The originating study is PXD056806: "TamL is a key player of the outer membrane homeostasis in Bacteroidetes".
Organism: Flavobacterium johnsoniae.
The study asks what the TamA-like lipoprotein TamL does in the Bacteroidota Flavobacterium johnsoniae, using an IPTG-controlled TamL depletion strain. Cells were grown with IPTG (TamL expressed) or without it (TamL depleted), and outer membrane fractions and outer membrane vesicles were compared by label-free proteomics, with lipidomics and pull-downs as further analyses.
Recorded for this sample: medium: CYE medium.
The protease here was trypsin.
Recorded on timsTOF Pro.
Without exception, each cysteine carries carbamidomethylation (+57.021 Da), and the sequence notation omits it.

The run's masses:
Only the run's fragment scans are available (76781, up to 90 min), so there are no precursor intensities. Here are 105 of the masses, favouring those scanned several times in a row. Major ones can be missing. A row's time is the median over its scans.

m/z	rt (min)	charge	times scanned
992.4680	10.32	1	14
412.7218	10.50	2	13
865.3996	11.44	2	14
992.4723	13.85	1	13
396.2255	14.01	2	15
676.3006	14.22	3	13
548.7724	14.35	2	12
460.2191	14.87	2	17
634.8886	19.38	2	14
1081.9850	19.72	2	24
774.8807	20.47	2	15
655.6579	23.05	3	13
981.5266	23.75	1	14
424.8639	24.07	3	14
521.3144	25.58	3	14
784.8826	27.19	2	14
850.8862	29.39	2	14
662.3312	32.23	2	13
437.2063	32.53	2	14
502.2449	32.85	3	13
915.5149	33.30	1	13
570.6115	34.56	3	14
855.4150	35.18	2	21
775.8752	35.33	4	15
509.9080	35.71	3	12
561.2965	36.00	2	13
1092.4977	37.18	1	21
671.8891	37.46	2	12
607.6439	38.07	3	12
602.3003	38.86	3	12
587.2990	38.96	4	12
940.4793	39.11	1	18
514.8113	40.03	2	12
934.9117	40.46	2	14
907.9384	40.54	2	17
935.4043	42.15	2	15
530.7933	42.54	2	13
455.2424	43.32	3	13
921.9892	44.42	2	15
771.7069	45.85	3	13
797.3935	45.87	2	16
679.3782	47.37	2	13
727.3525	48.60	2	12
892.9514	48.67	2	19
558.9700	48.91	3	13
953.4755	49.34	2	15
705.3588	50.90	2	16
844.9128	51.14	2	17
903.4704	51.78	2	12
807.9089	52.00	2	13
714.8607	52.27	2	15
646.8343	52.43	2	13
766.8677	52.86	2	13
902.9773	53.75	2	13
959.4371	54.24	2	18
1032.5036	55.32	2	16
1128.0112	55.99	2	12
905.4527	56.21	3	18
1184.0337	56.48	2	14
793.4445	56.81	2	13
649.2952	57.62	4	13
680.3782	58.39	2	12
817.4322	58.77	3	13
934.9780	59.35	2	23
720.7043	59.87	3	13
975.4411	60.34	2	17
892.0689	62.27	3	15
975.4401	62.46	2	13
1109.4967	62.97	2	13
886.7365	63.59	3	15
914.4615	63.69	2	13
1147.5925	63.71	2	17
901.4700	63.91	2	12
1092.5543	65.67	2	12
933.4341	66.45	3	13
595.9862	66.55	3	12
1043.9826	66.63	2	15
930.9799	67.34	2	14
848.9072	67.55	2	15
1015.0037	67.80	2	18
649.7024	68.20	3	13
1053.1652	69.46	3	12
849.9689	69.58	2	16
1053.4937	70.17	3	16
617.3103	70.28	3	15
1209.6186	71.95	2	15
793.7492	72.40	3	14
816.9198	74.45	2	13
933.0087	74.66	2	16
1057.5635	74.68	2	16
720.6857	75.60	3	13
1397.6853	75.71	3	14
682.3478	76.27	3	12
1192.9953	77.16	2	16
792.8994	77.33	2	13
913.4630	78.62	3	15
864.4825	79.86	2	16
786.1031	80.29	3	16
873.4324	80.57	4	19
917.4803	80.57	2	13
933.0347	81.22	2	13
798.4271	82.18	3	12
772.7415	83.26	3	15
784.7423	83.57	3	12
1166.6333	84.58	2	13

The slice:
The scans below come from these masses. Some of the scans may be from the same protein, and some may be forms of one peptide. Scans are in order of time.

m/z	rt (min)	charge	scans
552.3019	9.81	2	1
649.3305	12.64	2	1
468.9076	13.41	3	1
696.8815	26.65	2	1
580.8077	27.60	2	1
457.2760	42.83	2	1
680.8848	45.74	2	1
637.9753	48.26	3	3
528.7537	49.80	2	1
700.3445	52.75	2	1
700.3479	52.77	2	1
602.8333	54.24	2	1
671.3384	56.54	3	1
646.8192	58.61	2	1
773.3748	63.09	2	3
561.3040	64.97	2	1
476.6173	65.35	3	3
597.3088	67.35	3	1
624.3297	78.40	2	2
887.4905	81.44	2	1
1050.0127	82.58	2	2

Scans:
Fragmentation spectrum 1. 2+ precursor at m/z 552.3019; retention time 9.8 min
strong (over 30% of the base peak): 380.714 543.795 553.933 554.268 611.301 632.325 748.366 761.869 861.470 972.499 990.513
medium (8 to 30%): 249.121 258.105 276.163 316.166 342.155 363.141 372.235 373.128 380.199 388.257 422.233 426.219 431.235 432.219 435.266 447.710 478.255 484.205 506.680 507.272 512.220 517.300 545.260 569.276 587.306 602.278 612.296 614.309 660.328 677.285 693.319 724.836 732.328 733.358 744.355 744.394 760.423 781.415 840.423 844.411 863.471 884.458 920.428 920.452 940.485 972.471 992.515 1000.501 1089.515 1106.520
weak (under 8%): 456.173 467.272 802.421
Putative peptide: IETKDEQLK [secure]
From: Aldose 1-epimerase (Fjoh_2026, A5FIB7)
Peaks accounted for: 380.71 -> y6++; 388.26 -> y3; 422.23 -> y7-H2O++; 431.24 -> y7++; 517.30 -> y4; 587.31 -> b5; 632.33 -> y5; 760.42 -> y6; 844.41 -> b7; 861.47 -> y7; 972.50 -> y8-H2O; 990.51 -> y8

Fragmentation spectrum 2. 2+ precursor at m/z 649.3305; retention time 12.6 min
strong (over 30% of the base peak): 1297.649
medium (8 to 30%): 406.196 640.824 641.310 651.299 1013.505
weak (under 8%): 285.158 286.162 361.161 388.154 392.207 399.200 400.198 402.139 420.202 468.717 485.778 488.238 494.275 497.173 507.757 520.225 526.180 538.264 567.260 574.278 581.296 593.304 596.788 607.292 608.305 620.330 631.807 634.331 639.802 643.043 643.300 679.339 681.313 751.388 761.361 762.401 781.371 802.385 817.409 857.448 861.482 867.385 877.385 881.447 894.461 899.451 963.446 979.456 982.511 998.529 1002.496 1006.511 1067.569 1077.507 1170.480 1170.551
Putative peptide: NGLNHAATISGDK [secure]
From: Aldose 1-epimerase (Fjoh_2026, A5FIB7)
Peaks accounted for: 285.16 -> b3; 399.20 -> b4; 406.20 -> y4; 607.29 -> b6; 620.33 -> y6; 640.82 -> precursor-NH3++; 761.36 -> b8-H2O; 762.40 -> y8; 881.45 -> y9-H2O; 899.45 -> y9; 1013.51 -> y10; 1297.65 -> precursor

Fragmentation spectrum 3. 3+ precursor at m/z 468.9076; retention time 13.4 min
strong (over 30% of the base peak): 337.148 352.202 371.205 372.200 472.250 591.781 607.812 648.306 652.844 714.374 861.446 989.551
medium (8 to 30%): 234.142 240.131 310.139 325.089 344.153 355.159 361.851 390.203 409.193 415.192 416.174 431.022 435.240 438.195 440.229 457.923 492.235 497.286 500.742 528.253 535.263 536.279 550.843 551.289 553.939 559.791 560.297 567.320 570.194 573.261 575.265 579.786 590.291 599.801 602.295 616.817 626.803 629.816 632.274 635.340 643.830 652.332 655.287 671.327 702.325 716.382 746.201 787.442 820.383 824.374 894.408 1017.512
Putative peptide: TANEKFEITHSK [secure]
From: DUF4837 family protein (SAMN05444388_108154, A0A1M5RI34)
Peaks accounted for: 234.14 -> y2; 371.21 -> y3; 390.20 -> internal FEI; 416.17 -> b4; 472.25 -> y4; 551.29 -> y9-NH3++; 559.79 -> y9++; 567.32 -> y5-H2O; 607.81 -> y10-H2O++; 616.82 -> y10++; 629.82 -> b11++; 643.83 -> y11-NH3++; 652.33 -> y11++; 714.37 -> y6; 820.38 -> b7; 861.45 -> y7; 989.55 -> y8

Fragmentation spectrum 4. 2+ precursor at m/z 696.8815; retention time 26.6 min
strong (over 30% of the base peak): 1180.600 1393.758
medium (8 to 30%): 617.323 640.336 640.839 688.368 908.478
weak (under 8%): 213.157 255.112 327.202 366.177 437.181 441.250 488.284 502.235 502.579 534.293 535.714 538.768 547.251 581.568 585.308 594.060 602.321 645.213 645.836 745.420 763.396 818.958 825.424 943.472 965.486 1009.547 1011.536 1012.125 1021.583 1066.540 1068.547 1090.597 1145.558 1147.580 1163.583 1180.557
Putative peptide: LVNGTYKEIAER [secure]
From: Glycine C-acetyltransferase (SAMN05444388_105165, A0A1M5NXX2)
Peaks accounted for: 213.16 -> b2; 327.20 -> b3; 488.28 -> y4; 534.29 -> internal YKEI; 617.32 -> y5; 640.34 -> y11++; 640.84 -> y11++ isotope; 688.37 -> precursor-NH3++; 745.42 -> y6; 908.48 -> y7; 1009.55 -> y8; 1066.54 -> y9; 1163.58 -> y10-NH3; 1180.60 -> y10

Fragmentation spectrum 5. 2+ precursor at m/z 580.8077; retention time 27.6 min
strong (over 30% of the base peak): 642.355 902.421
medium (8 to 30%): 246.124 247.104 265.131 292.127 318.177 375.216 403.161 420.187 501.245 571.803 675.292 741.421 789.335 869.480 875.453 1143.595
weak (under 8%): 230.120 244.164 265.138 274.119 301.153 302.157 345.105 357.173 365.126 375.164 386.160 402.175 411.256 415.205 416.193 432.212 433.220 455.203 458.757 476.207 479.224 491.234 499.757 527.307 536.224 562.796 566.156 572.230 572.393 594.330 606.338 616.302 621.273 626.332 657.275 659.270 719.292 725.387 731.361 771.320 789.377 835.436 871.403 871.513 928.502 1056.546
Putative peptide: QYQVPLNNGK [secure]
From: Aldose 1-epimerase (Fjoh_2026, A5FIB7)
Peaks accounted for: 274.12 -> b2-H2O; 292.13 -> b2; 301.15 -> y3-NH3; 318.18 -> y3; 402.18 -> b3-H2O; 403.16 -> b3-NH3; 420.19 -> b3; 432.21 -> y4; 501.25 -> b4-H2O; 571.80 -> precursor-H2O++; 616.30 -> b5; 642.36 -> y6; 741.42 -> y7; 869.48 -> y8

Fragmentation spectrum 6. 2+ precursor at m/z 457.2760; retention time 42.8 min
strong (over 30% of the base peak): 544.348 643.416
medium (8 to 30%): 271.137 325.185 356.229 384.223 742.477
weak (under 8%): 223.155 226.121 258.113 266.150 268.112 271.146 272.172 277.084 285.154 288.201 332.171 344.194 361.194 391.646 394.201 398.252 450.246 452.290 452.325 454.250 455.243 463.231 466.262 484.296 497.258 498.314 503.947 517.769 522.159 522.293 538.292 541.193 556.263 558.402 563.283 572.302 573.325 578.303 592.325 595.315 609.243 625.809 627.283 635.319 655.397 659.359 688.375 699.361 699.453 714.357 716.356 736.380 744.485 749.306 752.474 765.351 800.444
Putative peptide: GNVVGNIIK [probable]
From: DUF4837 family protein (SAMN05444388_108154, A0A1M5RI34)
Peaks accounted for: 271.14 -> b3; 285.15 -> internal GNI; 384.22 -> internal VGNI; 544.35 -> y5; 643.42 -> y6; 742.48 -> y7

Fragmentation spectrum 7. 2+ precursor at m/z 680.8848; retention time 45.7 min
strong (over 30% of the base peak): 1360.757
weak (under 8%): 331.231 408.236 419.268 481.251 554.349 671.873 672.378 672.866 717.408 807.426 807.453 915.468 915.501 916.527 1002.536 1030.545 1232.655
Putative peptide: RIGLNYPESIAK [probable]
From: Putative hemolysin (SAMN05444388_103410, A0A1M5LBY7)
Peaks accounted for: 331.23 -> y3; 554.35 -> b5; 671.87 -> precursor-H2O++; 672.38 -> precursor-NH3++; 717.41 -> b6; 807.43 -> y7; 1002.54 -> a9; 1030.55 -> b9; 1360.76 -> precursor

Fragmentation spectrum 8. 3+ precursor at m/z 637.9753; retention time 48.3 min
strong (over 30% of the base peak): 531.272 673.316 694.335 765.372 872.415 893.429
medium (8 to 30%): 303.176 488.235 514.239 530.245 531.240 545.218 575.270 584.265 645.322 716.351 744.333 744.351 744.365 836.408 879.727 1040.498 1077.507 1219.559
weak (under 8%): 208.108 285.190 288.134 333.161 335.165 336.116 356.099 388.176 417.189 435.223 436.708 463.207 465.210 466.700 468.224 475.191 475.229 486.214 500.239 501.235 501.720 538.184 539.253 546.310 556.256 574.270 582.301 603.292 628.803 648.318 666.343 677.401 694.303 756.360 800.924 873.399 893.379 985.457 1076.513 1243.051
Putative peptide: KADTDAAAQFGAAYPMGAR [secure]
From: Glycine C-acetyltransferase (SAMN05444388_105165, A0A1M5NXX2)
Peaks accounted for: 303.18 -> y3; 417.19 -> y4-NH3; 436.71 -> b9++; 501.24 -> b10-H2O++; 514.24 -> y5-NH3; 530.25 -> b11-NH3++; 531.24 -> b5; 531.27 -> y5; 574.27 -> b12++; 584.27 -> b6-H2O; 645.32 -> a7; 673.32 -> b7; 694.34 -> y6; 744.35 -> b8; 765.37 -> y7; 836.41 -> y8; 872.42 -> b9; 893.43 -> y9; 1040.50 -> y10; 1076.51 -> b11

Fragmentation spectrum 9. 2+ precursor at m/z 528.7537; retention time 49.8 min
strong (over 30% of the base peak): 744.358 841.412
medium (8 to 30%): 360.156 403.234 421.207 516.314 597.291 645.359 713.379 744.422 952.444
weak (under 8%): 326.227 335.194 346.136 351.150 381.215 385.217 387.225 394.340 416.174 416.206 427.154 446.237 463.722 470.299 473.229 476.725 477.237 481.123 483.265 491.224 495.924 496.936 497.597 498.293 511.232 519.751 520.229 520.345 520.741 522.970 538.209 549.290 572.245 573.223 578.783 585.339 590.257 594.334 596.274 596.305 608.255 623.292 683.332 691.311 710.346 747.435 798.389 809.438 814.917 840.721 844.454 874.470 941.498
Putative peptide: NTPFDFTSK [probable]
From: Aldose 1-epimerase (Fjoh_2026, A5FIB7)
Peaks accounted for: 335.19 -> y3; 360.16 -> internal PFD; 421.21 -> y7++; 519.75 -> precursor-H2O++; 597.29 -> y5; 744.36 -> y6; 841.41 -> y7

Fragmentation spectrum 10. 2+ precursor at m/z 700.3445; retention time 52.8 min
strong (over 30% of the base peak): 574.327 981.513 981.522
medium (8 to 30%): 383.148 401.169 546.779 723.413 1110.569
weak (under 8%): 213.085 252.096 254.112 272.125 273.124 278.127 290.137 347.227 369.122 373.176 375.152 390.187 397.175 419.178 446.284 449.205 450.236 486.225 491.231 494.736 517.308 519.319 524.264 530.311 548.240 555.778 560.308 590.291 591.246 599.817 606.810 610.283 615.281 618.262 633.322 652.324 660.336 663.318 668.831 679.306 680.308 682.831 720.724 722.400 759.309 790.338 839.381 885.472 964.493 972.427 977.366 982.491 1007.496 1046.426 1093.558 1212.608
Putative peptide: TSTEPYFGATIGR [probable]
From: Aldose 1-epimerase (Fjoh_2026, A5FIB7)
Peaks accounted for: 272.13 -> b3-H2O; 290.14 -> b3; 401.17 -> b4-H2O; 419.18 -> b4; 517.31 -> y5; 546.78 -> y10-H2O++; 555.78 -> y10++; 574.33 -> y6; 679.31 -> b6; 964.49 -> y9-NH3; 981.51 -> y9; 1110.57 -> y10

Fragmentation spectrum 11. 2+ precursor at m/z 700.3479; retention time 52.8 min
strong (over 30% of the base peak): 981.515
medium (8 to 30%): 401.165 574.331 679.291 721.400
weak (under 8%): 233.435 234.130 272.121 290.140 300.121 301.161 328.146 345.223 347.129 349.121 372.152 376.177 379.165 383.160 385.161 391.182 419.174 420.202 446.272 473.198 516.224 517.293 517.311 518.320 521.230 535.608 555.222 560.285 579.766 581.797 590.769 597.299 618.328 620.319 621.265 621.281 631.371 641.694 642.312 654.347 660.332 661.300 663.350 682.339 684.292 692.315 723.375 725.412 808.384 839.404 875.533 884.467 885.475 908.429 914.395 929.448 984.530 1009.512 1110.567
Same precursor as scan 10 and at about the same time. The peaks in common include that scan's b3, b4, b6, y5, y6, y9 and y10.
Putative peptide: TSTEPYFGATIGR [secure]
From: Aldose 1-epimerase (Fjoh_2026, A5FIB7)
Peaks accounted for: 272.12 -> b3-H2O; 290.14 -> b3; 345.22 -> y3; 391.18 -> a4; 401.17 -> b4-H2O; 419.17 -> b4; 446.27 -> y4; 516.22 -> b5; 517.31 -> y5; 574.33 -> y6; 597.30 -> y11-H2O++; 679.29 -> b6; 721.40 -> y7; 884.47 -> y8; 981.52 -> y9; 1110.57 -> y10

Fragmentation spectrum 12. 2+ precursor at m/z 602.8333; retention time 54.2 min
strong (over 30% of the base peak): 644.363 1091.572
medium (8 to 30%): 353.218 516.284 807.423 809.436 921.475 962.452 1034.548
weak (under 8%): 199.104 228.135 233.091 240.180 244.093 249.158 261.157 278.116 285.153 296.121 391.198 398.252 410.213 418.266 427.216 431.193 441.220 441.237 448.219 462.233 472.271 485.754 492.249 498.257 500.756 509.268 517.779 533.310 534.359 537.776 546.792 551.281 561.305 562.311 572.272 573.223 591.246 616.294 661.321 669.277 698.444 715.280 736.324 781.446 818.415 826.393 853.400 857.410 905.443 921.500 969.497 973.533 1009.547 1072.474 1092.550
Putative peptide: IGLNYPESIAK [secure]
From: Putative hemolysin (SAMN05444388_103410, A0A1M5LBY7)
Peaks accounted for: 228.14 -> internal LN; 278.12 -> internal NY; 391.20 -> internal LNY; 418.27 -> y4; 427.22 -> internal PESI; 448.22 -> internal GLNY; 498.26 -> internal PESIA; 509.27 -> y9-NH3++; 517.78 -> y9++; 533.31 -> a5; 537.78 -> y10-NH3++; 561.31 -> b5; 644.36 -> y6; 807.42 -> y7; 857.41 -> b8-NH3; 921.48 -> y8; 969.50 -> b9-H2O; 1034.55 -> y9; 1091.57 -> y10

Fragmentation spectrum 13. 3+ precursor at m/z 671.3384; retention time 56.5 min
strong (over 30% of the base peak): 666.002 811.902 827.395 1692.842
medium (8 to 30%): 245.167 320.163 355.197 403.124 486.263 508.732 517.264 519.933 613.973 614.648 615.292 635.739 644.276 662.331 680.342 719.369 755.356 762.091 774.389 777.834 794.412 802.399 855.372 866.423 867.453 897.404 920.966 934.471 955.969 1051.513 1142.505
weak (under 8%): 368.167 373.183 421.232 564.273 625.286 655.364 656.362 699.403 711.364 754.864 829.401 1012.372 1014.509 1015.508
Putative peptide: TAFALETQHFPDAPNQPK [outside chance]
From: Aldose 1-epimerase (Fjoh_2026, A5FIB7), if the peptide is right
Peaks accounted for: 320.16 -> b3; 355.20 -> y3-NH3; 373.18 -> b4-H2O; 486.26 -> y4; 613.97 -> y16+++; 754.86 -> y13++; 755.36 -> b14-NH3++; 802.40 -> y14-H2O++; 866.42 -> y8; 955.97 -> y17++; 1692.84 -> y15

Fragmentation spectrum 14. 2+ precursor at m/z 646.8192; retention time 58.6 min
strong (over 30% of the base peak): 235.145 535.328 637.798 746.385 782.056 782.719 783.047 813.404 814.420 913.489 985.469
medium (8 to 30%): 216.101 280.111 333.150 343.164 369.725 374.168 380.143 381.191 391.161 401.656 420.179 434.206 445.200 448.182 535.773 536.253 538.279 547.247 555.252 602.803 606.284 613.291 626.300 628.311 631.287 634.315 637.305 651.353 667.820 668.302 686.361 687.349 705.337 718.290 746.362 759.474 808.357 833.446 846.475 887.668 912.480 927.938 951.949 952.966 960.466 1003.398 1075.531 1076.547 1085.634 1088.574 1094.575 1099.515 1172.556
Putative peptide: GFQDVVWNAEK [probable]
From: Aldose 1-epimerase (Fjoh_2026, A5FIB7)
Peaks accounted for: 333.15 -> b3; 448.18 -> b4; 535.77 -> y9-H2O++; 536.25 -> y9-NH3++; 547.25 -> b5; 628.31 -> b6-H2O; 637.80 -> precursor-H2O++; 746.39 -> y6; 960.47 -> y8

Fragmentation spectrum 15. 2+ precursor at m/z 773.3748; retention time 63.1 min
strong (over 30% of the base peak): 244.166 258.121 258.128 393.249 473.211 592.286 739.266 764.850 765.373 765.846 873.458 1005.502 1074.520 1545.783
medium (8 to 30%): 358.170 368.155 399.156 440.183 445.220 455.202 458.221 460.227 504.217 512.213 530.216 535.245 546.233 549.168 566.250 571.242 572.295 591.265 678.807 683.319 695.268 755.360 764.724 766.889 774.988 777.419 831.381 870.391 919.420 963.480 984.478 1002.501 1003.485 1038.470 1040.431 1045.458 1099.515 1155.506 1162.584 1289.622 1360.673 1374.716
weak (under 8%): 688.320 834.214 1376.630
Putative peptide: WASQAEGYYVFPK [secure]
From: Glycine C-acetyltransferase (SAMN05444388_105165, A0A1M5NXX2)
Peaks accounted for: 244.17 -> y2; 258.12 -> b2; 358.17 -> internal ASQA; 445.22 -> a4; 455.20 -> b4-H2O; 473.21 -> b4; 592.29 -> y10-H2O++; 764.85 -> precursor-NH3++; 873.46 -> y7; 984.48 -> y8-H2O; 1002.50 -> y8; 1155.51 -> b10

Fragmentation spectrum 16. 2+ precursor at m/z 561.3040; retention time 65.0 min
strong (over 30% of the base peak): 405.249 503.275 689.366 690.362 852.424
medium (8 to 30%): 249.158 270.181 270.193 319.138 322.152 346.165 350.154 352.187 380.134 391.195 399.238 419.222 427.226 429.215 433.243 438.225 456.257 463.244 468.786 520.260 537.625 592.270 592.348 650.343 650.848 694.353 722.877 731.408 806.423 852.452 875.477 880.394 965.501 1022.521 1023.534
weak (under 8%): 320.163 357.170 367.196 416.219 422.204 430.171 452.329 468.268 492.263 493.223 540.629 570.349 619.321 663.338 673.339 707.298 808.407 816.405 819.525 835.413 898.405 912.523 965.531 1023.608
Putative peptide: VGLYWIENK [secure]
From: Aldose 1-epimerase (Fjoh_2026, A5FIB7)
Peaks accounted for: 270.18 -> b3; 405.25 -> a4; 429.22 -> internal WIE; 433.24 -> b4; 503.28 -> y4; 619.32 -> b5; 689.37 -> y5; 835.41 -> y6-NH3; 852.42 -> y6; 965.50 -> y7; 1022.52 -> y8

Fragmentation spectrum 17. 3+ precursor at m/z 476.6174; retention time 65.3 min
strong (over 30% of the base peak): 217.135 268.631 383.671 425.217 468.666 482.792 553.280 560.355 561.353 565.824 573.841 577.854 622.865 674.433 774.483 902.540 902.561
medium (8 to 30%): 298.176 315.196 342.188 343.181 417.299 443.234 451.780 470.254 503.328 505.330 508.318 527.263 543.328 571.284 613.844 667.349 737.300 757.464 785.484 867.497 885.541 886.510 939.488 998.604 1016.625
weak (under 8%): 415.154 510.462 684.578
Putative peptide: ALPMIQTIGSLKR [secure]
From: Glycine C-acetyltransferase (SAMN05444388_105165, A0A1M5NXX2)
Peaks accounted for: 342.19 -> internal LPM; 451.78 -> y8++; 503.33 -> y4; 508.32 -> y9++; 543.33 -> y5-NH3; 560.36 -> y5; 573.84 -> y10++; 613.84 -> y11-NH3++; 757.46 -> y7-NH3; 774.48 -> y7; 902.54 -> y8; 998.60 -> y9-NH3

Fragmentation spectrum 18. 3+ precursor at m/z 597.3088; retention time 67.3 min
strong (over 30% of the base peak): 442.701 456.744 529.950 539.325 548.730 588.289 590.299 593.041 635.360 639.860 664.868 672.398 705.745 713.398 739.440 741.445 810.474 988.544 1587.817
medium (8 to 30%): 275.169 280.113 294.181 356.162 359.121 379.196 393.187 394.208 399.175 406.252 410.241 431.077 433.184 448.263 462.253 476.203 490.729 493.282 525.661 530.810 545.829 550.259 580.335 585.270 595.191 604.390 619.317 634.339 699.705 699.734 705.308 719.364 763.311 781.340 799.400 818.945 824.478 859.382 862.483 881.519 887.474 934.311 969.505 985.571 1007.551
Putative peptide: GFCFSNPVAAHTLLQK [probable]
From: Uroporphyrinogen decarboxylase (hemE, A5FLE7)
Peaks accounted for: 275.17 -> y2; 530.81 -> y10-NH3++; 539.33 -> y10++; 639.86 -> y12++; 713.40 -> y13++; 739.44 -> y6; 810.47 -> y7; 881.52 -> y8

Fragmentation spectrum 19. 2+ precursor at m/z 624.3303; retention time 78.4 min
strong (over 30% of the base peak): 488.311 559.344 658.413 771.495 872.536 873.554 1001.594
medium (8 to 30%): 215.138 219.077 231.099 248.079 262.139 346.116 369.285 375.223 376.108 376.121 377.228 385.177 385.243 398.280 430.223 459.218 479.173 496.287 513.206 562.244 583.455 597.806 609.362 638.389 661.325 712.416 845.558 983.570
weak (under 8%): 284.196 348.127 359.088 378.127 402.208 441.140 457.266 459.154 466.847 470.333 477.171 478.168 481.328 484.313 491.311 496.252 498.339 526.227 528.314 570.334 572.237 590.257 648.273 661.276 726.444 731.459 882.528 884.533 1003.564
Putative peptide: DMETIVALIDK [secure]
From: Serine hydroxymethyltransferase (glyA, A5FEF4)
Peaks accounted for: 215.14 -> internal TI; 219.08 -> a2; 231.10 -> internal ET; 262.14 -> y2; 284.20 -> internal IVA; 348.13 -> a3; 375.22 -> y3; 376.12 -> b3; 385.24 -> internal TIVA; 459.15 -> b4-H2O; 477.17 -> b4; 488.31 -> y4; 559.34 -> y5; 572.24 -> b5-H2O; 590.26 -> b5; 658.41 -> y6; 771.50 -> y7; 872.54 -> y8; 983.57 -> y9-H2O; 1001.59 -> y9

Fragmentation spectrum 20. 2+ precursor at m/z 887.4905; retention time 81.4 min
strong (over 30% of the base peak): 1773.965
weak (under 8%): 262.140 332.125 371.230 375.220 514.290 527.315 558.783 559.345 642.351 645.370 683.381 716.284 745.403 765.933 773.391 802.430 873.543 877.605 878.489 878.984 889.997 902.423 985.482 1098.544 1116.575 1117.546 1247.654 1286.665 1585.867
Relative to scan 19, this peptide measures about 526.32 Da heavier. The peaks in common include scan 19's y2, y3 and y5. Shifted by that mass: scan 19's b3 to 902.42 (b8 here), b5 to 1116.58 (b10 here).
Putative peptide: GLVEKDMETIVALIDK [secure]
From: Serine hydroxymethyltransferase (glyA, A5FEF4)
Peaks accounted for: 262.14 -> y2; 375.22 -> y3; 527.32 -> b5; 558.78 -> b10++; 559.35 -> y5; 642.35 -> b6; 773.39 -> b7; 802.43 -> y14++; 878.49 -> precursor-H2O++; 878.98 -> precursor-NH3++; 902.42 -> b8; 985.48 -> b9-H2O; 1098.54 -> b10-H2O; 1116.58 -> b10; 1247.65 -> y11; 1286.67 -> b12; 1585.87 -> y14-H2O; 1773.97 -> precursor

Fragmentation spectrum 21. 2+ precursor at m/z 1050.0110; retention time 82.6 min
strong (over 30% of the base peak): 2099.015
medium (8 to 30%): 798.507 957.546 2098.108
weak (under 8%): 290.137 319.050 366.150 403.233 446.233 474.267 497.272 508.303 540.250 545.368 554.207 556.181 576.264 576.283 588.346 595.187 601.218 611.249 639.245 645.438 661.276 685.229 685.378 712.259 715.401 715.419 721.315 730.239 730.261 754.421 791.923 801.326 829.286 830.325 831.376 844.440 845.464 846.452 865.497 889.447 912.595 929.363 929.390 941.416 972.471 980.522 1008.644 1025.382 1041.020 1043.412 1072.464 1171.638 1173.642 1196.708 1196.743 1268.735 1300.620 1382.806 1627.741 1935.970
Putative peptide: YYGGCEVVDVIEQIAIDR [secure]
From: Serine hydroxymethyltransferase (glyA, A5FEF4)
Peaks accounted for: 366.15 -> b3-H2O; 403.23 -> y3; 474.27 -> y4; 601.22 -> b5; 685.38 -> y12++; 712.26 -> b6-H2O; 715.42 -> y6; 730.26 -> b6; 844.44 -> y7; 957.55 -> y8; 1041.02 -> precursor-H2O++; 1043.41 -> b9; 1171.64 -> y10; 1935.97 -> y17

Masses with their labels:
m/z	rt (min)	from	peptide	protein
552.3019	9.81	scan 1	IETKDEQLK	Aldose 1-epimerase (A5FIB7)
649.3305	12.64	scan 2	NGLNHAATISGDK	Aldose 1-epimerase (A5FIB7)
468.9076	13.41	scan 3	TANEKFEITHSK	DUF4837 family protein (A0A1M5RI34)
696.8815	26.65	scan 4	LVNGTYKEIAER	Glycine C-acetyltransferase (A0A1M5NXX2)
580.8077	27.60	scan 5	QYQVPLNNGK	Aldose 1-epimerase (A5FIB7)
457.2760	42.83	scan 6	GNVVGNIIK	DUF4837 family protein (A0A1M5RI34)
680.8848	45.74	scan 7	RIGLNYPESIAK	Putative hemolysin (A0A1M5LBY7)
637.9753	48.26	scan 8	KADTDAAAQFGAAYPMGAR	Glycine C-acetyltransferase (A0A1M5NXX2)
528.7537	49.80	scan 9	NTPFDFTSK	Aldose 1-epimerase (A5FIB7)
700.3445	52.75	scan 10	TSTEPYFGATIGR	Aldose 1-epimerase (A5FIB7)
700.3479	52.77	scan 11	TSTEPYFGATIGR	Aldose 1-epimerase (A5FIB7)
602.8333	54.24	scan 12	IGLNYPESIAK	Putative hemolysin (A0A1M5LBY7)
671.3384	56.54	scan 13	TAFALETQHFPDAPNQPK (only a guess)	Aldose 1-epimerase (A5FIB7), if the peptide is right
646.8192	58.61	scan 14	GFQDVVWNAEK	Aldose 1-epimerase (A5FIB7)
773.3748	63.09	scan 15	WASQAEGYYVFPK	Glycine C-acetyltransferase (A0A1M5NXX2)
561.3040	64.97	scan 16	VGLYWIENK	Aldose 1-epimerase (A5FIB7)
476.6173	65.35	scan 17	ALPMIQTIGSLKR	Glycine C-acetyltransferase (A0A1M5NXX2)
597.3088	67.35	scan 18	GFCFSNPVAAHTLLQK	hemE
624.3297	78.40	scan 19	DMETIVALIDK	glyA
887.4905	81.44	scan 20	GLVEKDMETIVALIDK	glyA
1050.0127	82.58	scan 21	YYGGCEVVDVIEQIAIDR	glyA

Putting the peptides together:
- Scans 1, 2, 5, 9, 10, 11, 14 and 16: 7 peptides of Aldose 1-epimerase (Fjoh_2026, A5FIB7). These scans cover residues 58-66, 106-118, 134-143, 152-162, 261-269, 276-284 and 301-313 of its 392 residues. Scan 13 may belong here too.
- Scans 3 and 6: 2 peptides of DUF4837 family protein (SAMN05444388_108154, A0A1M5RI34). These scans cover residues 96-107 and 212-220 of its 322 residues.
- Scans 4, 8, 15 and 17: 4 peptides of Glycine C-acetyltransferase (SAMN05444388_105165, A0A1M5NXX2). These scans cover residues 19-31, 66-84, 282-294 and 402-413 of its 419 residues.
- Scans 7 and 12: 2 peptides of Putative hemolysin (SAMN05444388_103410, A0A1M5LBY7). These scans cover residues 105-116 of its 407 residues.
- Scans 19, 20 and 21: 3 peptides of Serine hydroxymethyltransferase (glyA, A5FEF4). These scans cover residues 56-73 and 379-394 of its 424 residues.